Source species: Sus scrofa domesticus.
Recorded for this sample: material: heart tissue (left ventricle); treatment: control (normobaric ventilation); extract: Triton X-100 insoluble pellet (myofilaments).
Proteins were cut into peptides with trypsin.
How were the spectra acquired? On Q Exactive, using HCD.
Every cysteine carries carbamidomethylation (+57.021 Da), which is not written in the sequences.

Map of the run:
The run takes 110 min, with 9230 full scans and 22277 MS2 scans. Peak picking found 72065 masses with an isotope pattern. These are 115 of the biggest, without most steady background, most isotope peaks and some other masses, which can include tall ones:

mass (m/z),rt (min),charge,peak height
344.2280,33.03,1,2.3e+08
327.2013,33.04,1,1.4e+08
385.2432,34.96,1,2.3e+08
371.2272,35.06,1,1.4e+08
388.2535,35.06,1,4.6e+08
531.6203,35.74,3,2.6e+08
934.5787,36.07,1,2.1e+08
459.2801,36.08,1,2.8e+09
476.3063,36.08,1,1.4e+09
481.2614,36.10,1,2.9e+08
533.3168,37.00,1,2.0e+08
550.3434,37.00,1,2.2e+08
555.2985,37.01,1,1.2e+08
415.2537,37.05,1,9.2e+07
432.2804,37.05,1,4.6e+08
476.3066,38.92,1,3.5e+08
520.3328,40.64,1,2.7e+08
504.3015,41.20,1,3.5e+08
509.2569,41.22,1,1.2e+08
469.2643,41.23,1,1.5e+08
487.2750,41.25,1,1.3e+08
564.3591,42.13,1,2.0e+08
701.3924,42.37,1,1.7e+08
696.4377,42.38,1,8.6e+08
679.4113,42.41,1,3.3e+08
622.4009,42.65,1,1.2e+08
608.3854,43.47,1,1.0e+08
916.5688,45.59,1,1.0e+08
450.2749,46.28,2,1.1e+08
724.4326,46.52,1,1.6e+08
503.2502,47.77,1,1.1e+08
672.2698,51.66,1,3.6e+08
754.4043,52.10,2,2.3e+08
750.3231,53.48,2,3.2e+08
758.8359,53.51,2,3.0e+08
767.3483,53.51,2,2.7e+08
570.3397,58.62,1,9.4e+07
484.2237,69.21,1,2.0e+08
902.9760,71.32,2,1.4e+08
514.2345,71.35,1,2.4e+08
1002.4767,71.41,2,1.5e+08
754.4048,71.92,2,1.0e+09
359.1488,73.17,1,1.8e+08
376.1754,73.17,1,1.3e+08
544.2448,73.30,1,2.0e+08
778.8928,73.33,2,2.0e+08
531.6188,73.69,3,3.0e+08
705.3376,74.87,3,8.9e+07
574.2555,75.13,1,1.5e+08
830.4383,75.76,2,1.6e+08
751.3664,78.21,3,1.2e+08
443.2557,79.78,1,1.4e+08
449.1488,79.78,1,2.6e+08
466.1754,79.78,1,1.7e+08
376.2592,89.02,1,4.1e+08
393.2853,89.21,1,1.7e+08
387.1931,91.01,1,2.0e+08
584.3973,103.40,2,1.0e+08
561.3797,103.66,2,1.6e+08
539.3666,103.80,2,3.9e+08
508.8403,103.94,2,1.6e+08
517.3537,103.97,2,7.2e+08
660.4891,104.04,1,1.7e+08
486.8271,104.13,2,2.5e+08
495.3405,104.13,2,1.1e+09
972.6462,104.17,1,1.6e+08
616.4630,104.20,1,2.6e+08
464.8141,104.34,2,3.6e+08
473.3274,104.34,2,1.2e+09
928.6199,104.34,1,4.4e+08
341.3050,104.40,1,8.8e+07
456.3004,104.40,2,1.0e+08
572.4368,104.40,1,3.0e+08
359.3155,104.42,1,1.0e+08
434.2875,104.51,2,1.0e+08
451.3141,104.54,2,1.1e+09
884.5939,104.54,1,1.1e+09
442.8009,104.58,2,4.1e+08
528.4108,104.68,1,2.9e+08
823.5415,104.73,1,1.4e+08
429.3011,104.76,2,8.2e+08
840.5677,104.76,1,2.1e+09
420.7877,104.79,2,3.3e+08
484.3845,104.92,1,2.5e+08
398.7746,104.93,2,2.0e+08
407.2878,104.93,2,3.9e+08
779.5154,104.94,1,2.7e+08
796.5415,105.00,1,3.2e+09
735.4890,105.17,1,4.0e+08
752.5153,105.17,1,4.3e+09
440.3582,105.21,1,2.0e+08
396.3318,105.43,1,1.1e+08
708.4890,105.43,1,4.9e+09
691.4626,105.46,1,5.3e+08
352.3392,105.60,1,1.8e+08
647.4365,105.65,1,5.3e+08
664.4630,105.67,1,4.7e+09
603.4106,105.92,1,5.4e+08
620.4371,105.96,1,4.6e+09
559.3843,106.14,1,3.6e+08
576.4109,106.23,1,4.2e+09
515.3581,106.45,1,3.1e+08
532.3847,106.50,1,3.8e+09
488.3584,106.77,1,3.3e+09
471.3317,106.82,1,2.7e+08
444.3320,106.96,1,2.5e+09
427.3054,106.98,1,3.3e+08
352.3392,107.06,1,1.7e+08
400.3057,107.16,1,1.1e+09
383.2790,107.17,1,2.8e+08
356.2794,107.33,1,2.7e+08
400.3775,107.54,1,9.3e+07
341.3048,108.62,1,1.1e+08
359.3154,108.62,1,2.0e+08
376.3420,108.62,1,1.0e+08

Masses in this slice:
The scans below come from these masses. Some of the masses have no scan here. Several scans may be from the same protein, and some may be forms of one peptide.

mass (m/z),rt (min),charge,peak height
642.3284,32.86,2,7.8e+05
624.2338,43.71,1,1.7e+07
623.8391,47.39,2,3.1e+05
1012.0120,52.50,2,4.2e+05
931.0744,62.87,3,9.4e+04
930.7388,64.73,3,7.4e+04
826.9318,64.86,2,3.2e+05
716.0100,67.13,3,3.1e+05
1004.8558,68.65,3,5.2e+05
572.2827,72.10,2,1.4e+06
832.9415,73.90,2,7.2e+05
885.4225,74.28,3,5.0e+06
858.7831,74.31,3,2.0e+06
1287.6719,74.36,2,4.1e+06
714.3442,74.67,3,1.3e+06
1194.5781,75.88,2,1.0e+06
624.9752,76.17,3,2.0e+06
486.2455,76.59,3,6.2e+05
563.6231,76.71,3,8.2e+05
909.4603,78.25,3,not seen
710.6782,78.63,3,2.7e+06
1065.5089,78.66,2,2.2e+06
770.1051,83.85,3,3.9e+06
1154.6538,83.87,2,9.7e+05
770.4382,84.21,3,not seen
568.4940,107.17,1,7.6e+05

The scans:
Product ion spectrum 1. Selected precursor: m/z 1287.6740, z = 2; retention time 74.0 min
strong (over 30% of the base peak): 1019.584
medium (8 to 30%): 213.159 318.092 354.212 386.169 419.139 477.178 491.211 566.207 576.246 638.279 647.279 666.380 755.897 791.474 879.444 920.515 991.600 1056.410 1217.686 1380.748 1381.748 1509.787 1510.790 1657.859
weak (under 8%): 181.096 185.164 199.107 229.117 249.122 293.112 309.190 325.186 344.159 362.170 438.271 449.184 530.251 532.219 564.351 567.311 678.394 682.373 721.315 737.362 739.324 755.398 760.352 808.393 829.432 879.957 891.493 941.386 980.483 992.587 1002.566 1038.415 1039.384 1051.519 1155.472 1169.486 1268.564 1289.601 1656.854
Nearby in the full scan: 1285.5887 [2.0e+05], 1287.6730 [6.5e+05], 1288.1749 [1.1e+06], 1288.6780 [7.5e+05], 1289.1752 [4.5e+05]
Annotated peaks:
- 318.09: SDD internal
- 325.19: PLN internal
- 344.16: PTY-H2O internal
- 354.21: b4
- 362.17: PTY internal
- 419.14: TSDD internal
- 438.27: PLNL internal
- 491.21: PTYE internal
- 564.35: b6
- 567.31: PLNLE internal
- 638.28: PTYEF internal
- 666.38: PLNLEV internal
- 678.39: b7
- 739.32: PTYEFT internal
- 755.40: b14^2
- 755.90: b14^2+i
- 791.47: b8
- 920.52: b9
- 980.48: b18^2
- 1002.57: b10-NH3
- 1019.58: b10
- 1217.69: b12
- 1380.75: b13
- 1381.75: b13+i
- 1509.79: b14
- 1510.79: b14+i
- 1656.85: b15
- 1657.86: b15+i
ID: KGPAPLNLEVPTYEFTSDDLVIVG (near certain)
From: Cytochrome b-c1 complex subunit Rieske, mitochondrial (A0A480EHC1)

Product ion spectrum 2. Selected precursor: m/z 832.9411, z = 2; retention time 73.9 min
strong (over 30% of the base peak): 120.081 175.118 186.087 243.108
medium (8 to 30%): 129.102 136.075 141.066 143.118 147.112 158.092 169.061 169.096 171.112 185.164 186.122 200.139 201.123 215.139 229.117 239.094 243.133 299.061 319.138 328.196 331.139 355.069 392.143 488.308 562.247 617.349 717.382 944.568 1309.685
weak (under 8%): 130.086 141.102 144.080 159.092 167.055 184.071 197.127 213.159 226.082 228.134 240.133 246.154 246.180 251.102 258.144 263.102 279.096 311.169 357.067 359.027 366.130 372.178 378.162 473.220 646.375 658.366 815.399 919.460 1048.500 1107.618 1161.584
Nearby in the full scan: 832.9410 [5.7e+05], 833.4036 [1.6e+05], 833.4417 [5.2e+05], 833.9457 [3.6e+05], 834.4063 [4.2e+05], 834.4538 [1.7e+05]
Annotated peaks:
- 129.10: y1-H2O
- 130.09: y1-NH3
- 136.08: Y immonium
- 147.11: y1
- 158.09: a2
- 169.06: b2-NH3
- 186.09: b2
- 226.08: b3-NH3
- 240.13: GIS-H2O internal
- 243.11: b3
- 246.18: y2
- 258.14: GIS internal
- 366.13: SDY internal
- 372.18: IEE internal
- 473.22: TIEE internal
- 488.31: y4
- 617.35: y5
- 944.57: y8
- 1107.62: y9
- 1309.69: y11
ID: NAGISDYLTIEELVK (near certain)
From: Alpha-L-fucosidase (A0A8D1V1E5)

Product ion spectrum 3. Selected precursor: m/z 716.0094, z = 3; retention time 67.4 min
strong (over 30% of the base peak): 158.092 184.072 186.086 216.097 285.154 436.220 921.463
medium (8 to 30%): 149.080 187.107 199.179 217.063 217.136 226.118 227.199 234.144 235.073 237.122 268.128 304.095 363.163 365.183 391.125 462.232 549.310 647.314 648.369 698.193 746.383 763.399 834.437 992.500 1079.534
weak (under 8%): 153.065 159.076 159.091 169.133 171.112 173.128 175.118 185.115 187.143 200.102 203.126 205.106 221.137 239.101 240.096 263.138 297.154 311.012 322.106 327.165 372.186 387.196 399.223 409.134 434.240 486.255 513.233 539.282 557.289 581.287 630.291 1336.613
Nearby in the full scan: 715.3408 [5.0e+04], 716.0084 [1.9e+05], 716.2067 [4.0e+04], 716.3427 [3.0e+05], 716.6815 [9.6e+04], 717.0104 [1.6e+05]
Annotated peaks:
- 158.09: a2
- 159.08: SA internal
- 171.11: AV internal
- 186.09: b2
- 187.11: VS internal
- 216.10: SQ internal
- 217.06: SM(ox)-H2O internal
- 234.14: y2
- 235.07: SM(ox) internal
- 268.13: b3-NH3
- 285.15: b3
- 304.10: SSM(ox)-H2O internal
- 322.11: SSM(ox) internal
- 363.16: SQF internal
- 365.18: y3
- 372.19: b4
- 399.22: ADVL internal
- 409.13: SSM(ox)S internal
- 436.22: y4
- 462.23: VSQF internal
- 549.31: y5
- 630.29: b6-NH3
- 647.31: b6
- 648.37: y6
- 746.38: b7
- 763.40: y7
- 834.44: y8
- 921.46: y9
- 992.50: y10
- 1079.53: y11
ID: NAVSQFVSSM(ox)SASADVLAMSK (near certain)
From: Cytochrome b-c1 complex subunit Rieske, mitochondrial (A0A480EHC1)

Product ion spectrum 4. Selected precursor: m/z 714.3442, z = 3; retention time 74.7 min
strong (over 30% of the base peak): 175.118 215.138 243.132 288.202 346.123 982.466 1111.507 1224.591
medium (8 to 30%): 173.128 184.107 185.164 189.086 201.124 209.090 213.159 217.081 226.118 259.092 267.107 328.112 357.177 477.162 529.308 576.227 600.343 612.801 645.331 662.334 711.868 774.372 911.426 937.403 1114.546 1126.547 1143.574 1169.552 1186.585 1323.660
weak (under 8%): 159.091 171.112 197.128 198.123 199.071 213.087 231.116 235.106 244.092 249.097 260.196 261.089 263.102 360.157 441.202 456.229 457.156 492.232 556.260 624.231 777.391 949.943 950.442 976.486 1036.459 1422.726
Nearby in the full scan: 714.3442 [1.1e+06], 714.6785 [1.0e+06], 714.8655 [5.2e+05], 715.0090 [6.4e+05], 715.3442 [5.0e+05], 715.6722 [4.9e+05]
Annotated peaks:
- 175.12: y1
- 185.16: VL-CO internal
- 189.09: ES-CO internal
- 199.07: ES-H2O internal
- 213.16: VL internal
- 215.14: a2
- 217.08: ES internal
- 231.12: MV internal
- 243.13: b2
- 249.10: HE-H2O internal
- 259.09: EE internal
- 261.09: EM internal
- 267.11: HE internal
- 288.20: y2
- 328.11: ESE-H2O internal
- 346.12: ESE internal
- 360.16: EMV internal
- 477.16: SEEM internal
- 556.26: y10^2
- 612.80: y11^2
- 645.33: y6
- 662.33: y12^2
- 711.87: y13^2
- 774.37: y7
- 777.39: y14^2
- 911.43: y8
- 949.94: y17^2
- 950.44: y17^2+i
- 982.47: y9
- 1111.51: y10
- 1224.59: y11
- 1323.66: y12
- 1422.73: y13
ID: LESEEMVVLEAHEGQGDIR (near certain)
From: Complement C3 (C3, P01025)

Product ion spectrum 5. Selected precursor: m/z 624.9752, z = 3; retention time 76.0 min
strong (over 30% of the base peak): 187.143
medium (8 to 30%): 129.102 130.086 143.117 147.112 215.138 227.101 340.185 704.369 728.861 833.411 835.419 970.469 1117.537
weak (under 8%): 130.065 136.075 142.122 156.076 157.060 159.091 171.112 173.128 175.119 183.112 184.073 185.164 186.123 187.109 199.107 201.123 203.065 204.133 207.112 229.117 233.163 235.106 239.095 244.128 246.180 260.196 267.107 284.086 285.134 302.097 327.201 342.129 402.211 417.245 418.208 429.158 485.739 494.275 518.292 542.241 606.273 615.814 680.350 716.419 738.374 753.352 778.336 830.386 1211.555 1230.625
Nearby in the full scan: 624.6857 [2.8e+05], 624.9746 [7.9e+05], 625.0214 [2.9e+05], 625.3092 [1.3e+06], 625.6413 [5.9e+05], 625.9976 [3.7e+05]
Annotated peaks:
- 129.10: y1-H2O
- 130.09: y1-NH3
- 147.11: y1
- 159.09: W immonium
- 173.13: LS-CO internal
- 183.11: LS-H2O internal
- 187.14: a2
- 199.11: PE-CO internal
- 201.12: LS internal
- 203.07: SD internal
- 215.14: b2
- 227.10: PE internal
- 246.18: y2
- 267.11: HE internal
- 285.13: FH internal
- 340.19: PEL internal
- 342.13: DPE internal
- 417.25: y4
- 429.16: SDPE internal
- 485.74: y8^2
- 518.29: y5
- 615.81: y10^2
- 704.37: y6
- 728.86: y12^2
- 753.35: PELFHE internal
- 833.41: y7
- 970.47: y8
- 1117.54: y9
- 1230.63: y10
ID: TLSDPELFHEWTGNVK (near certain)
From: Aspartate aminotransferase, cytoplasmic (GOT1, P00503)

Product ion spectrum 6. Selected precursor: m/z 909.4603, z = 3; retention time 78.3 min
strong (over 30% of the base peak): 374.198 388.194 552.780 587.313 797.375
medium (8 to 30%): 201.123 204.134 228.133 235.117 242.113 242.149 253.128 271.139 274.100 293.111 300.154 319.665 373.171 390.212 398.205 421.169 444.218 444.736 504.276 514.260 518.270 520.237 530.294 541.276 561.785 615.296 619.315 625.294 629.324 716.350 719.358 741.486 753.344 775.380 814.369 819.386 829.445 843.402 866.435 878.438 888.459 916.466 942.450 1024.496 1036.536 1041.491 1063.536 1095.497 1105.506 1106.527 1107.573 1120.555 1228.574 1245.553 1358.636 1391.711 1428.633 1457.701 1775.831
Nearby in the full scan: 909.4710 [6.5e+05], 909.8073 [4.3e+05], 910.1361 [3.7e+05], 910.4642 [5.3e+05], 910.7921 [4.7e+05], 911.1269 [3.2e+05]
Annotated peaks:
- 300.15: b3
- 615.30: b6
- 625.29: y5
- 753.34: y6
- 866.44: y7
- 1036.54: y9
- 1107.57: y10
ID: LEGSEVQLLEYEASAAGLIQSFSER (very likely)
From: Dipeptidyl peptidase 3 (A0A8D1RQQ5)

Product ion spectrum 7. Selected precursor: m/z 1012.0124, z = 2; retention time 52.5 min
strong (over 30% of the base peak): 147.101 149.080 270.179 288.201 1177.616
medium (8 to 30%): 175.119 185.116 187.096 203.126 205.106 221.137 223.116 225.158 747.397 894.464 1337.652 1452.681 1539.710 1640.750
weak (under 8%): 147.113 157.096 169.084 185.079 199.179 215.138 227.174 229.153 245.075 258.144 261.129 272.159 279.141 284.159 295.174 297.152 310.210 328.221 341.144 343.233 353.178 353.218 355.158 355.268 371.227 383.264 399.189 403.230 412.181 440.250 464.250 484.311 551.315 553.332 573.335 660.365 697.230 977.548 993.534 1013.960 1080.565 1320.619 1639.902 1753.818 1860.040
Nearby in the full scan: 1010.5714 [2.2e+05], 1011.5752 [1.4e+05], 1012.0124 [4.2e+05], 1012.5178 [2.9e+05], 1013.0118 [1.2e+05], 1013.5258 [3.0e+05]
Annotated peaks:
- 157.10: b2
- 175.12: y1
- 199.18: IL-CO internal
- 215.14: LT internal
- 227.17: IL internal
- 258.14: SGL internal
- 270.18: b3
- 284.16: PSV internal
- 288.20: y2
- 310.21: ILT-H2O internal
- 328.22: ILT internal
- 355.27: a4
- 383.26: b4
- 403.23: y3
- 484.31: b5
- 553.33: b6-H2O
- 573.34: y5
- 660.37: y6
- 747.40: y7
- 894.46: y8
- 993.53: y9
- 1080.57: y10
- 1177.62: y11
- 1320.62: y12-NH3
- 1337.65: y12
- 1452.68: y13
- 1539.71: y14
- 1640.75: y15
- 1753.82: y16
ID: GVILTSDCPSVFSSGLDLR (near certain)
From: Enoyl-CoA delta isomerase 1, mitochondrial (ECI1, A0A8D0QJI7)

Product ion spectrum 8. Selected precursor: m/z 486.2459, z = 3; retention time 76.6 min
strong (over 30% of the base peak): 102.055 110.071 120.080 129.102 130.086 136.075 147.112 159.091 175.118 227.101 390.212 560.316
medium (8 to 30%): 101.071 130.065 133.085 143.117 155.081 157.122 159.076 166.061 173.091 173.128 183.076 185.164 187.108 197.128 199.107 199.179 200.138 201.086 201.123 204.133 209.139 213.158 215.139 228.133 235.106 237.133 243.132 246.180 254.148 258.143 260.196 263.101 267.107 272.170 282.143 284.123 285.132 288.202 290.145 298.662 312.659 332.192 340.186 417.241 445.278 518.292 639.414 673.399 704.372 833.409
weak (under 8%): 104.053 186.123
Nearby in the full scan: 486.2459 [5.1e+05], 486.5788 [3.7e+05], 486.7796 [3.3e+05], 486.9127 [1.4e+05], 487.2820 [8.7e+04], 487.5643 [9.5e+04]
Against scan 5, this peptide measures about 416.19 Da lighter. The peaks in common include that scan's y1, y2, y4, y5, y6 and y7.
Annotated peaks:
- 102.06: E immonium
- 110.07: H immonium
- 120.08: F immonium
- 129.10: y1-H2O
- 130.09: y1-NH3
- 147.11: y1
- 159.09: W immonium
- 199.11: a2
- 227.10: b2
- 246.18: y2
- 312.66: b5^2
- 340.19: b3
- 417.24: y4
- 518.29: y5
- 704.37: y6
- 833.41: y7
ID: PELFHEWTGNVK (near certain)
From: Aspartate aminotransferase, cytoplasmic (GOT1, P00503)

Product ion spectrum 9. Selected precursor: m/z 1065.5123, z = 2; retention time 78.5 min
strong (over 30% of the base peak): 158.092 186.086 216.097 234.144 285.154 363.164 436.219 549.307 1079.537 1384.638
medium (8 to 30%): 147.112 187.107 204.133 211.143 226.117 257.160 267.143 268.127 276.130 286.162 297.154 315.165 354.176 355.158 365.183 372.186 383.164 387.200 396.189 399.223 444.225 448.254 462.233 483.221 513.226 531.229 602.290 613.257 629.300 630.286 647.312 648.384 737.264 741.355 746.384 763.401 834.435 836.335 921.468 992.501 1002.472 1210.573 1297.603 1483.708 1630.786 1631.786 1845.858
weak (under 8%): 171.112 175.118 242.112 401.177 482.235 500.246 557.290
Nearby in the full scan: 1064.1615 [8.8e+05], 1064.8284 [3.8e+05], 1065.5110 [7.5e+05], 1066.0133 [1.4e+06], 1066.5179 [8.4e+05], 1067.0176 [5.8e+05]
Relative to scan 3, this peptide measures about 16.00 Da lighter. Recurring here: that scan's y3, y4, y5, y7, y8, y9, y10 and y11.
Annotated peaks:
- 147.11: y1
- 158.09: a2
- 171.11: AV internal
- 186.09: b2
- 187.11: VS internal
- 216.10: SQ internal
- 234.14: y2
- 257.16: a3
- 267.14: b3-H2O
- 268.13: b3-NH3
- 285.15: b3
- 297.15: VSQ-H2O internal
- 315.17: VSQ internal
- 354.18: b4-H2O
- 355.16: b4-NH3
- 363.16: SQF internal
- 365.18: y3
- 372.19: b4
- 399.22: ADVL internal
- 436.22: y4
- 462.23: VSQF internal
- 482.24: b5-H2O
- 483.22: b5-NH3
- 500.25: b5
- 549.31: y5
- 629.30: b6-H2O
- 630.29: b6-NH3
- 647.31: b6
- 746.38: b7
- 763.40: y7
- 834.44: y8
- 921.47: y9
- 992.50: y10
- 1079.54: y11
- 1210.57: y12
- 1297.60: y13
- 1384.64: y14
- 1483.71: y15
- 1630.79: y16
- 1631.79: y16+i
- 1845.86: y18
ID: NAVSQFVSSMSASADVLAMSK (near certain)
From: Cytochrome b-c1 complex subunit Rieske, mitochondrial (A0A480EHC1)

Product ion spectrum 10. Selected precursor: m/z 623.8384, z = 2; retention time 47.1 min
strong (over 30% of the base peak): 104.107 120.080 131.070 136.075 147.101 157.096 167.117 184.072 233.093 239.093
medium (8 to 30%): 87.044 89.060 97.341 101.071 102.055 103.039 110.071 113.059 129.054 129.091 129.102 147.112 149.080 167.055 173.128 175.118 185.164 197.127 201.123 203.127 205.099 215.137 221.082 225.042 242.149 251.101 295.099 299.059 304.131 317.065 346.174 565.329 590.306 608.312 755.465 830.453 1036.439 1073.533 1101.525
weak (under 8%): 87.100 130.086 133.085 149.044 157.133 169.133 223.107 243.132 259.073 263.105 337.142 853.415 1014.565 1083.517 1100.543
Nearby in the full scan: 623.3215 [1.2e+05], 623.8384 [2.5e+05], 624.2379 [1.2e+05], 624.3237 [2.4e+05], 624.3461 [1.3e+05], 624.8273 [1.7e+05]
Annotated peaks:
- 101.07: Q immonium
- 102.06: E immonium
- 129.10: y1-H2O
- 130.09: y1-NH3
- 147.11: y1
- 205.10: a2
- 233.09: b2
- 304.13: b3
- 830.45: y7
- 1014.57: y9
- 1083.52: b10-NH3
- 1100.54: b10
ID: TMAILQIEAEK (very likely)
From: NADH dehydrogenase [ubiquinone] 1 beta subcomplex subunit 5, mitochondrial (NDUFB5, A0A8D0U647)

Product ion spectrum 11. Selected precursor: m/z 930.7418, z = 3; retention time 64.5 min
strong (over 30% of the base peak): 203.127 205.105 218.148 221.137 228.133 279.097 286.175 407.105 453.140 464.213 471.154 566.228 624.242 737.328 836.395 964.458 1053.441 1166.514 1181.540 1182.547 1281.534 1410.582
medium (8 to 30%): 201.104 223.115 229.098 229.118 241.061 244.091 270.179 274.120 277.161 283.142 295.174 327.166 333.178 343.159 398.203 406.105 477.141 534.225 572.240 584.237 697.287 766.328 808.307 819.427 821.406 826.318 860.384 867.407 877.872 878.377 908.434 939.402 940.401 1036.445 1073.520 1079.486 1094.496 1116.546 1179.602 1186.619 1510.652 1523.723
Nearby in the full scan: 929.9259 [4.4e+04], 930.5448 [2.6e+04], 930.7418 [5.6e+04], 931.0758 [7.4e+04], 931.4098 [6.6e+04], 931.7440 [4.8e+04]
Annotated peaks:
- 201.10: PM-CO internal
- 218.15: y2
- 228.13: IN internal
- 229.10: PM internal
- 229.12: VE internal
- 244.09: DGA internal
- 274.12: LC internal
- 279.10: b2
- 333.18: y3
- 343.16: DGAV internal
- 407.11: CMD internal
- 464.21: y4
- 624.24: y5
- 697.29: b6
- 737.33: y6
- 808.31: b7-H2O
- 826.32: b7
- 836.40: y7
- 860.38: y16-H2O^2
- 939.40: b8
- 940.40: b8+i
- 964.46: y9
- 1036.45: b9-NH3
- 1053.44: b9
- 1079.49: y10
- 1166.51: y11
- 1281.53: b11
- 1410.58: y13
ID: YDATM(ox)VEINPMVEDSDGAVLCMDAK (near certain)
From: Succinate--CoA ligase [ADP-forming] subunit beta, mitochondrial (SUCLA2, O97580)

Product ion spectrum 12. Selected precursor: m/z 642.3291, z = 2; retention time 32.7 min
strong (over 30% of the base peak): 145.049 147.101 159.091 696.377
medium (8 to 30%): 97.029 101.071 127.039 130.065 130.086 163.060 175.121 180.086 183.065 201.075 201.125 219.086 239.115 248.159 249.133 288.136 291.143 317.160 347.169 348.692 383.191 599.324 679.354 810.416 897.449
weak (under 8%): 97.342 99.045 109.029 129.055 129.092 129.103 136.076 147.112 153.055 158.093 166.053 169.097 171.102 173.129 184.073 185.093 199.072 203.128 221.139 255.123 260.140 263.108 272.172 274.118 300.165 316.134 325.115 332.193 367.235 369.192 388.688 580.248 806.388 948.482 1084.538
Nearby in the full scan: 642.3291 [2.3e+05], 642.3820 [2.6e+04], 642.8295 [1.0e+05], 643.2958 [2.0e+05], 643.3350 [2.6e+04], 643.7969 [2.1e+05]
Annotated peaks:
- 101.07: Q immonium
- 158.09: y1-NH3
- 159.09: W immonium
- 173.13: a2
- 175.12: y1
- 201.13: b2
- 300.17: y6^2
- 348.69: y7^2
- 369.19: b3-H2O
- 599.32: y6
- 679.35: y7-NH3
- 696.38: y7
- 810.42: y8
- 897.45: y9
ID: VTWSNPPAQGAR (near certain)
From: Aspartate aminotransferase, cytoplasmic (GOT1, P00503)

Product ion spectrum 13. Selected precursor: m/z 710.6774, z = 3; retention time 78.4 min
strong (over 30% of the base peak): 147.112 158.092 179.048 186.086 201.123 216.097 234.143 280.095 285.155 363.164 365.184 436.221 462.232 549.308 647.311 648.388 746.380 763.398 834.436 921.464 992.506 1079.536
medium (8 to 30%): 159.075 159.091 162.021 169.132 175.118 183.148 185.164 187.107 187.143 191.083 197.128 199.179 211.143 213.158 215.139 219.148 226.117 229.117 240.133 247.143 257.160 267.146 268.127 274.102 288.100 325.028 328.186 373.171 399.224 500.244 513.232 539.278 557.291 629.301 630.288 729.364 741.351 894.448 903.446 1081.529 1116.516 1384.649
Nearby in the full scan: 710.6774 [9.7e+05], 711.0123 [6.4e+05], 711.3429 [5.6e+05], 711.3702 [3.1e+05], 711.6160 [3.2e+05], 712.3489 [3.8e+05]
The same neutral mass as scan 9, in a different charge state and at about the same time. Shared peaks include scan 9's y4, y5, y7, y8, y9, y10, y11 and y14.
Annotated peaks:
- 147.11: y1
- 158.09: a2
- 159.08: SA internal
- 185.16: VL-CO internal
- 186.09: b2
- 187.11: VS internal
- 213.16: VL internal
- 216.10: SQ internal
- 219.15: FV-CO internal
- 234.14: y2
- 247.14: FV internal
- 257.16: a3
- 267.15: b3-H2O
- 268.13: b3-NH3
- 274.10: SAD internal
- 285.16: b3
- 328.19: DVL internal
- 363.16: SQF internal
- 365.18: y3
- 373.17: SADV internal
- 399.22: ADVL internal
- 436.22: y4
- 462.23: VSQF internal
- 500.24: b5
- 549.31: y5
- 629.30: b6-H2O
- 630.29: b6-NH3
- 647.31: b6
- 746.38: b7
- 763.40: y7
- 834.44: y8
- 921.46: y9
- 992.51: y10
- 1079.54: y11
- 1384.65: y14
ID: NAVSQFVSSMSASADVLAMSK (near certain)
From: Cytochrome b-c1 complex subunit Rieske, mitochondrial (A0A480EHC1)

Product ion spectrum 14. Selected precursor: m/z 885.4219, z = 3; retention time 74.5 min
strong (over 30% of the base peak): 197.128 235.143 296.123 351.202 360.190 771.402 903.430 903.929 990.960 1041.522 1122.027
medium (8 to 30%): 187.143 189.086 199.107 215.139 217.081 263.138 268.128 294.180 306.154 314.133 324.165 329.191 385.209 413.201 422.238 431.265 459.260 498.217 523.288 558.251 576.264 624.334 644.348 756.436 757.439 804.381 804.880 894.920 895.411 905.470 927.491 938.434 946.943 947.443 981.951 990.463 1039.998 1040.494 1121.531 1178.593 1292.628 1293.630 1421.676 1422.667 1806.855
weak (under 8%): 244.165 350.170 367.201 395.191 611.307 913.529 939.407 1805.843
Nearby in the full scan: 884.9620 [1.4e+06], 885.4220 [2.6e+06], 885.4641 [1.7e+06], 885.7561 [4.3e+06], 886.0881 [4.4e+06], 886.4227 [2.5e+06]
Annotated peaks:
- 189.09: a2
- 197.13: PV internal
- 199.11: TP internal
- 217.08: b2
- 235.14: VY-CO internal
- 263.14: VY internal
- 294.18: y2
- 296.12: b3-H2O
- 314.13: b3
- 350.17: YVS internal
- 351.20: y3
- 360.19: PVY internal
- 385.21: a4
- 395.19: b4-H2O
- 413.20: b4
- 422.24: y4
- 459.26: PVYV internal
- 523.29: y5
- 558.25: b5-H2O
- 576.26: b5
- 624.33: y6
- 771.40: y7
- 804.38: y14^2
- 804.88: y14^2+i
- 894.92: y16-NH3^2
- 903.43: y16^2
- 903.93: y16^2+i
- 927.49: y9
- 938.43: y17-NH3^2
- 946.94: y17^2
- 947.44: y17^2+i
- 981.95: y18-NH3^2
- 990.46: y18^2
- 990.96: y18^2+i
- 1040.00: y19^2
- 1040.49: y19^2+i
- 1121.53: y20^2
- 1122.03: y20^2+i
- 1178.59: y11
- 1292.63: y12
- 1293.63: y12+i
- 1421.68: y13
- 1805.84: y16
- 1806.86: y16+i
ID: DTPVYVSSPTWENHNGVFTTAGFK (near certain)
From: Aspartate aminotransferase, cytoplasmic (GOT1, P00503)

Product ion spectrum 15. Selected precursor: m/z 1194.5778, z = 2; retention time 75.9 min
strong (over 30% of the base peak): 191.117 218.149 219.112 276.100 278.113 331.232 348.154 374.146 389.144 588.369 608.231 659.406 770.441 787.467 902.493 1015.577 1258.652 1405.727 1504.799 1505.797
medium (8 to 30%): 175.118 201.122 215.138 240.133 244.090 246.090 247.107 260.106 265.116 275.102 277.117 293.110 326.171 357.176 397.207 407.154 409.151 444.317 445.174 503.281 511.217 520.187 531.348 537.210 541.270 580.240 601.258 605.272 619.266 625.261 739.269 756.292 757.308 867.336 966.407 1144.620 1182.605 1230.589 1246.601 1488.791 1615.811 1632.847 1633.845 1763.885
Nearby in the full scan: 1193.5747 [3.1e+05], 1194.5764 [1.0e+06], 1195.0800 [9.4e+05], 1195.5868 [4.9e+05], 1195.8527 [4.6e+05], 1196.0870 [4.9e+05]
Annotated peaks:
- 191.12: a2
- 201.12: y2-NH3
- 218.15: y2
- 219.11: b2
- 244.09: NE internal
- 246.09: NM internal
- 260.11: MQ internal
- 265.12: EY-CO internal
- 275.10: EY-H2O internal
- 277.12: FE internal
- 278.11: YN internal
- 293.11: EY internal
- 331.23: y3
- 348.15: b3
- 357.18: NEL internal
- 374.15: NMQ internal
- 389.14: EYN-H2O internal
- 407.15: EYN internal
- 409.15: YNM internal
- 444.32: y4
- 511.22: b4
- 531.35: y5
- 537.21: YNMQ internal
- 588.37: y6
- 608.23: b5-NH3
- 625.26: b5
- 659.41: y7
- 739.27: b6-NH3
- 756.29: b6
- 770.44: y8-NH3
- 787.47: y8
- 867.34: b7-NH3
- 902.49: y9
- 966.41: b8-NH3
- 1015.58: y10
- 1144.62: y11
- 1258.65: y12
- 1405.73: y13
- 1504.80: y14
- 1505.80: y14+i
- 1615.81: y15-NH3
- 1632.85: y15
- 1633.85: y15+i
- 1763.89: y16
ID: AFEYNMQVFNELDQAGSLLAK (near certain)
From: Heme oxygenase 1 (HMOX2, A0A8D0R7G6)

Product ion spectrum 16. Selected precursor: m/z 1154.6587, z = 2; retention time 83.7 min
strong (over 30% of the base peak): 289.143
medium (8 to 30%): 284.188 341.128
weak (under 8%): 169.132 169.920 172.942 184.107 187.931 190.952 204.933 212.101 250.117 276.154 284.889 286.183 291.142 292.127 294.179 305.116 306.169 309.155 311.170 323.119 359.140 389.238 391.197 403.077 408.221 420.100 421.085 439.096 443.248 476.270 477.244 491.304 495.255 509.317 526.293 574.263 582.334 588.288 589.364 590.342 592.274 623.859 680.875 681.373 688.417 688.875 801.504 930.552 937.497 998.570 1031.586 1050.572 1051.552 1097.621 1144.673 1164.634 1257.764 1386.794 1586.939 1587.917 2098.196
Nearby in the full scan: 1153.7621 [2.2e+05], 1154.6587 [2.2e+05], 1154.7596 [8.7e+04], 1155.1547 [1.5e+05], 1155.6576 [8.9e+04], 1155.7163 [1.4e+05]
Annotated peaks:
- 184.11: a2
- 212.10: b2
- 276.15: y2
- 291.14: b3-H2O
- 292.13: b3-NH3
- 294.18: PPV internal
- 309.16: b3
- 311.17: PVN internal
- 389.24: y3
- 391.20: b4-NH3
- 408.22: b4
- 443.25: LSLE internal
- 476.27: y4
- 495.26: PPVNS internal
- 589.36: y5
- 592.27: b6-NH3
- 688.42: y6
- 801.50: y7
- 930.55: y8
- 1031.59: y9
- 1051.55: b10
- 1097.62: y20^2
- 1144.67: y10
- 1164.63: b11
- 1257.76: y11
- 1386.79: y12
- 1586.94: y14
ID: NPPVNSLSLELLTELVISLEK (very likely)
From: Enoyl-CoA delta isomerase 1, mitochondrial (ECI1, A0A8D0QJI7)

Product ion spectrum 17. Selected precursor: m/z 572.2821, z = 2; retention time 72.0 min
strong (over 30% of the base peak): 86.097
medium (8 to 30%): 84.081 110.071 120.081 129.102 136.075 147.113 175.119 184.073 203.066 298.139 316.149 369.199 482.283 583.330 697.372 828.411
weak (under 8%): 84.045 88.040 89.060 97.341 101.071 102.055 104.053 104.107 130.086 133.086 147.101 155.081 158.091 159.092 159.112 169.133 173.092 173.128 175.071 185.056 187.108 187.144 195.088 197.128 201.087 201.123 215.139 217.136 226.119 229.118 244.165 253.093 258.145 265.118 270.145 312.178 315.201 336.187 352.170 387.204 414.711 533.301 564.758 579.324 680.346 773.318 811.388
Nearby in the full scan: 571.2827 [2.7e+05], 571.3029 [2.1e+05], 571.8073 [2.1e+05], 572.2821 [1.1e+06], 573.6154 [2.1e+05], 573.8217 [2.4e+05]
Annotated peaks:
- 86.10: L/I immonium
- 88.04: a1
- 104.05: M immonium
- 110.07: H immonium
- 158.09: y1-NH3
- 173.13: SI-CO internal
- 175.07: a2
- 175.12: y1
- 185.06: b2-H2O
- 187.14: TI-CO internal
- 195.09: GH internal
- 197.13: TI-H2O internal
- 201.12: SI internal
- 203.07: b2
- 215.14: TI internal
- 298.14: b3-H2O
- 312.18: y2
- 316.15: b3
- 352.17: y3-NH3
- 369.20: y3
- 414.71: y7^2
- 482.28: y4
- 583.33: y5
- 680.35: y6-NH3
- 697.37: y6
- 811.39: y7-NH3
- 828.41: y7
ID: DSIMNTIGHR (near certain)
From: Enoyl-CoA delta isomerase 1, mitochondrial (ECI1, A0A8D0QJI7)

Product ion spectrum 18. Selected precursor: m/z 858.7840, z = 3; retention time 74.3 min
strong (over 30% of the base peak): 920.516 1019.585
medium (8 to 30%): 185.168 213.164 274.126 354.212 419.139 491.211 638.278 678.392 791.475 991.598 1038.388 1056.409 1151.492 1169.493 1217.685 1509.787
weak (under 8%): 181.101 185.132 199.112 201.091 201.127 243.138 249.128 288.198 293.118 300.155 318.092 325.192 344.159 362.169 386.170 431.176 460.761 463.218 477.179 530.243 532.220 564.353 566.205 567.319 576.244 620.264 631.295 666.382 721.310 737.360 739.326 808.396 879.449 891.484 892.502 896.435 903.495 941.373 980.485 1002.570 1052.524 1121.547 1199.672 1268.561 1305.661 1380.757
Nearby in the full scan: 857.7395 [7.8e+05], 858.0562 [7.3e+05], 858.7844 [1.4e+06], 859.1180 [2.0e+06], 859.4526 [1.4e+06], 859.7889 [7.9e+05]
Same neutral mass as scan 1, at another charge and at about the same time. Recurring here: that scan's b7, b8, b9, b10, b12, b13, b14 and b18^2.
Annotated peaks:
- 318.09: SDD internal
- 344.16: PTY-H2O internal
- 354.21: b4
- 362.17: PTY internal
- 419.14: TSDD internal
- 431.18: SDDL internal
- 460.76: b9^2
- 491.21: PTYE internal
- 564.35: b6
- 638.28: PTYEF internal
- 666.38: PLNLEV internal
- 678.39: b7
- 739.33: PTYEFT internal
- 791.48: b8
- 879.45: b16^2
- 903.50: b9-NH3
- 920.52: b9
- 980.49: b18^2
- 1019.59: b10
- 1199.67: b12-H2O
- 1217.69: b12
- 1380.76: b13
- 1509.79: b14
ID: KGPAPLNLEVPTYEFTSDDLVIVG (very likely)
From: Cytochrome b-c1 complex subunit Rieske, mitochondrial (A0A480EHC1)

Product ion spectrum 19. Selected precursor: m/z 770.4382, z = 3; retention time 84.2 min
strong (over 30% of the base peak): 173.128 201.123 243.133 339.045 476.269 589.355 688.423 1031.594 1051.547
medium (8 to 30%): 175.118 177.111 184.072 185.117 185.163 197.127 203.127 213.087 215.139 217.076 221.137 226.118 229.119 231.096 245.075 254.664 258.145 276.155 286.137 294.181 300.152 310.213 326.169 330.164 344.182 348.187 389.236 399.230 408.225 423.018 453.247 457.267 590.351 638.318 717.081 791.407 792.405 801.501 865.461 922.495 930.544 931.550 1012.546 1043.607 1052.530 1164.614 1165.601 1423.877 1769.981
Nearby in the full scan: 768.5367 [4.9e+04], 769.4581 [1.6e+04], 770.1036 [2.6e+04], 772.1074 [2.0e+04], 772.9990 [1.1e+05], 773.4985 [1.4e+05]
Annotated peaks:
- 258.15: y2-H2O
- 276.16: y2
- 294.18: PPV internal
- 326.17: LTE-H2O internal
- 330.16: SLE internal
- 344.18: LTE internal
- 389.24: y3
- 408.23: b4
- 457.27: y8-NH3^2
- 476.27: y4
- 589.36: y5
- 688.42: y6
- 791.41: b8-H2O
- 792.41: b8-H2O+i
- 801.50: y7
- 922.50: b9
- 930.54: y8
- 931.55: y8+i
- 1031.59: y9
- 1051.55: b10
- 1164.61: b11
- 1769.98: y16-NH3
ID: NPPVNSLSLELLTELVISLEK as its M+1 isotope (near certain)
From: Enoyl-CoA delta isomerase 1, mitochondrial (ECI1, A0A8D0QJI7)

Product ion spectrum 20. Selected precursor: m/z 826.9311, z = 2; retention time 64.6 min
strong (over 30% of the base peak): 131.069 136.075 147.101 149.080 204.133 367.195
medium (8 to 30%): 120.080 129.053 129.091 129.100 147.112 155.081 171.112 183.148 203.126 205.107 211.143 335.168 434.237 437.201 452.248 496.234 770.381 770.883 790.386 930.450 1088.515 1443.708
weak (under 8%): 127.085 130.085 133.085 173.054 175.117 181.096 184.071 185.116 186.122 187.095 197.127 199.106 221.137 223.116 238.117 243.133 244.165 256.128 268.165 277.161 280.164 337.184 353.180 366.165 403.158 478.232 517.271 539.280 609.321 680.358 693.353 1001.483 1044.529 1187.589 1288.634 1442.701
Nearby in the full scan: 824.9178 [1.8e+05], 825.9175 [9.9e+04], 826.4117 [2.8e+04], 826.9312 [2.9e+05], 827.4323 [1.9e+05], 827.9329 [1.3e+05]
Annotated peaks:
- 129.10: y1-H2O
- 130.09: y1-NH3
- 136.08: Y immonium
- 147.11: y1
- 183.15: a2
- 186.12: y2-H2O
- 204.13: y2
- 211.14: b2
- 238.12: GPT-H2O internal
- 256.13: GPT internal
- 268.17: b3
- 353.18: PGPT internal
- 367.20: y3
- 452.25: PGPTV internal
- 478.23: y4-H2O
- 496.23: y4
- 539.28: PGPTVS internal
- 609.32: y5
- 680.36: y6
- 693.35: y13^2
- 770.38: y15^2
- 770.88: y15^2+i
- 930.45: y8
- 1001.48: y9
- 1044.53: b11
- 1088.52: y10
- 1187.59: y11
- 1288.63: y12
- 1442.70: y14
- 1443.71: y14+i
ID: LPGPTVSASYALEYGK (near certain)
From: Adenine phosphoribosyltransferase (A0A480TYG6)

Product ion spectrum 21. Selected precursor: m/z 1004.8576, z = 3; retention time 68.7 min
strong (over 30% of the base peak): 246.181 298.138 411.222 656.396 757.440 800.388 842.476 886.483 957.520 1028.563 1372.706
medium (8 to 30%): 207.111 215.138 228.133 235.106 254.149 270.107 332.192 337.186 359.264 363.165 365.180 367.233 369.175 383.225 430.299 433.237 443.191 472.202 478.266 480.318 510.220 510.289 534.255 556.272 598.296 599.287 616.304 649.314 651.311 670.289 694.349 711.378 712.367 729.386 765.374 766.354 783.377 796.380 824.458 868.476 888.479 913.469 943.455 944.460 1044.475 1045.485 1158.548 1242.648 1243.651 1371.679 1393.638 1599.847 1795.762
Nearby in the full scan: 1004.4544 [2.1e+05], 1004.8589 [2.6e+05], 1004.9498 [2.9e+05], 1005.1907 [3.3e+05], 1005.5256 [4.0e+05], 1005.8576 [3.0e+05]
Annotated peaks:
- 207.11: a2
- 228.13: NI internal
- 235.11: b2
- 246.18: y2
- 254.15: GPV internal
- 298.14: PEA internal
- 359.26: y3
- 363.17: b3
- 367.23: GPVL internal
- 411.22: PEAI internal
- 430.30: y4
- 472.20: NIED internal
- 480.32: PVLIG internal
- 510.29: PEAIV internal
- 598.30: b6-H2O
- 599.29: b6-NH3
- 616.30: b6
- 656.40: y6
- 711.38: b7-H2O
- 712.37: b7-NH3
- 729.39: b7
- 757.44: y7
- 824.46: b8-H2O
- 842.48: b8
- 868.48: y8-H2O
- 886.48: y8
- 957.52: y9
- 1028.56: y10
- 1242.65: y12
- 1243.65: y12+i
- 1371.68: y13
ID: SFQGPVLIGSSQGGVNIEDVAAETPEAIVK (near certain)
From: Succinate--CoA ligase [ADP-forming] subunit beta, mitochondrial (SUCLA2, O97580)

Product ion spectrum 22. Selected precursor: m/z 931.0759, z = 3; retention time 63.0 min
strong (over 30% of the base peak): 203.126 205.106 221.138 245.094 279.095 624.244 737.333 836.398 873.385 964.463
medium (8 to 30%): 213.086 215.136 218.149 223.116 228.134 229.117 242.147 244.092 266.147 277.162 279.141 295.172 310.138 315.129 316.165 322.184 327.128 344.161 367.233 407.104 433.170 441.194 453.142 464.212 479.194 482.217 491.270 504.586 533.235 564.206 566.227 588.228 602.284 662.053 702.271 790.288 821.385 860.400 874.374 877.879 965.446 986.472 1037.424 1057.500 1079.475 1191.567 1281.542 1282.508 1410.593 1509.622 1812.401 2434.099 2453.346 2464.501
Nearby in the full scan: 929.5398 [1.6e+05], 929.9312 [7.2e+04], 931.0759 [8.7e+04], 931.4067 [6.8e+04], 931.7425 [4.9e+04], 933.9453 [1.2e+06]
Annotated peaks:
- 218.15: y2
- 228.13: GAV internal
- 244.09: DGA internal
- 279.10: b2
- 344.16: PM(ox)V internal
- 407.10: CMD internal
- 433.17: b4-H2O
- 464.21: y4
- 564.21: b5-H2O
- 588.23: PM(ox)VED internal
- 624.24: y5
- 737.33: y6
- 836.40: y7
- 964.46: y9
- 1079.48: y10
- 1281.54: b11
- 1410.59: y13
- 1509.62: b13
ID: YDATMVEINPM(ox)VEDSDGAVLCMDAK as its M+1 isotope (likely) or YDATM(ox)VEINPMVEDSDGAVLCMDAK as its M+1 isotope (long shot)
The peaks do not settle the modification site.
From: Succinate--CoA ligase [ADP-forming] subunit beta, mitochondrial (SUCLA2, O97580)

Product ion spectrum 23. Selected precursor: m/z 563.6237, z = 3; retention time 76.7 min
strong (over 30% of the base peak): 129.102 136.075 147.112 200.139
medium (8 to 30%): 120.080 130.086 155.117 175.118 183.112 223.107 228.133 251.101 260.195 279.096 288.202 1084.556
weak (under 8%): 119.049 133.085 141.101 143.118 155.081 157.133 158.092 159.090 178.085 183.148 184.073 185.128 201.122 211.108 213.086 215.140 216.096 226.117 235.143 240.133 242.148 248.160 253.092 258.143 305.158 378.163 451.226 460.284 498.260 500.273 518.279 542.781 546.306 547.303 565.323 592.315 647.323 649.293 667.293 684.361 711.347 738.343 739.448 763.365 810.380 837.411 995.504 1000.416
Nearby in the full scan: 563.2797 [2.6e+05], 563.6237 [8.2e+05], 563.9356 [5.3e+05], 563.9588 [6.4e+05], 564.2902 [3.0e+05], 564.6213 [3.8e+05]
Annotated peaks:
- 129.10: y1-H2O
- 130.09: y1-NH3
- 136.08: Y immonium
- 147.11: y1
- 200.14: a2
- 201.12: y4-NH3^2
- 211.11: b2-NH3
- 228.13: b2
- 248.16: y2
- 251.10: DY-CO internal
- 279.10: DY internal
- 378.16: DYV internal
- 451.23: IHEA internal
- 498.26: y9-H2O^2
- 542.78: y10^2
- 547.30: y5
- 592.32: y11^2
- 684.36: y6
- 763.37: b14-NH3^2
- 995.50: y9-H2O
- 1084.56: y10
ID: NLDYVATS(fo)IHEAVTK (toss-up) or NLDYVAT(fo)SIHEAVTK (long shot)
The peaks do not settle the modification site.
From: Aspartate aminotransferase, cytoplasmic (GOT1, P00503)

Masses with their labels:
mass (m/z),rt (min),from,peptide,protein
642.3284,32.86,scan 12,VTWSNPPAQGAR,GOT1
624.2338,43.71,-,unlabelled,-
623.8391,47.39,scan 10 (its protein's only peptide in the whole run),TMAILQIEAEK,NDUFB5 (rests on one peptide)
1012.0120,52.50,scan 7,GVILTSDCPSVFSSGLDLR,ECI1
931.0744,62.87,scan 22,YDATMVEINPM(ox)VEDSDGAVLCMDAK as its M+1 isotope (site uncertain),SUCLA2
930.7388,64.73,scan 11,YDATM(ox)VEINPMVEDSDGAVLCMDAK,SUCLA2
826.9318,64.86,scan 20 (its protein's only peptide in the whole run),LPGPTVSASYALEYGK,Adenine phosphoribosyltransferase (A0A480TYG6) (rests on one peptide)
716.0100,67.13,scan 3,NAVSQFVSSM(ox)SASADVLAMSK,"Cytochrome b-c1 complex subunit Rieske, mitochondrial (A0A480EHC1)"
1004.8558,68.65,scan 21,SFQGPVLIGSSQGGVNIEDVAAETPEAIVK,SUCLA2
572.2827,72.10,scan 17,DSIMNTIGHR,ECI1
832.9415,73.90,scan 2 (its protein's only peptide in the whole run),NAGISDYLTIEELVK,Alpha-L-fucosidase (A0A8D1V1E5) (rests on one peptide)
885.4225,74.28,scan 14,DTPVYVSSPTWENHNGVFTTAGFK,GOT1
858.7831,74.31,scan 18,KGPAPLNLEVPTYEFTSDDLVIVG,"Cytochrome b-c1 complex subunit Rieske, mitochondrial (A0A480EHC1)"
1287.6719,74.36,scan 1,KGPAPLNLEVPTYEFTSDDLVIVG,"Cytochrome b-c1 complex subunit Rieske, mitochondrial (A0A480EHC1)"
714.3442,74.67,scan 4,LESEEMVVLEAHEGQGDIR,C3
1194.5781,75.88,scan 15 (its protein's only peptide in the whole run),AFEYNMQVFNELDQAGSLLAK,HMOX2 (rests on one peptide)
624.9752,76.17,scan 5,TLSDPELFHEWTGNVK,GOT1
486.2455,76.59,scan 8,PELFHEWTGNVK,GOT1
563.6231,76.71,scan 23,NLDYVATS(fo)IHEAVTK (site uncertain),GOT1
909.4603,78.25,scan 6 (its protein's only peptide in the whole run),LEGSEVQLLEYEASAAGLIQSFSER,Dipeptidyl peptidase 3 (A0A8D1RQQ5) (rests on one peptide)
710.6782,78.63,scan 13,NAVSQFVSSMSASADVLAMSK,"Cytochrome b-c1 complex subunit Rieske, mitochondrial (A0A480EHC1)"
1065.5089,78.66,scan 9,NAVSQFVSSMSASADVLAMSK,"Cytochrome b-c1 complex subunit Rieske, mitochondrial (A0A480EHC1)"
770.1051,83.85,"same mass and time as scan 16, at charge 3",NPPVNSLSLELLTELVISLEK,ECI1
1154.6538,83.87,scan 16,NPPVNSLSLELLTELVISLEK,ECI1
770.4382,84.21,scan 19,NPPVNSLSLELLTELVISLEK as its M+1 isotope,ECI1
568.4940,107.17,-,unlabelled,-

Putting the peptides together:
- Scans 1, 3, 9, 13 and 18: 2 peptides of Cytochrome b-c1 complex subunit Rieske, mitochondrial (A0A480EHC1). These scans cover residues 131-151 and 251-274 of its 274 residues.
- Scans 5, 8, 12, 14 and 23: 5 peptides of Aspartate aminotransferase, cytoplasmic (GOT1, P00503). These scans cover residues 131-154, 294-305, 310-325 and 397-411 of its 413 residues.
- Scans 7, 16, 17 and 19: 3 peptides of Enoyl-CoA delta isomerase 1, mitochondrial (ECI1, A0A8D0QJI7). These scans cover residues 76-96, 105-123 and 203-212 of its 314 residues.
- Scans 11, 21 and 22: 2 peptides of Succinate--CoA ligase [ADP-forming] subunit beta, mitochondrial (SUCLA2, O97580). These scans cover residues 138-167 and 212-236 of its 425 residues.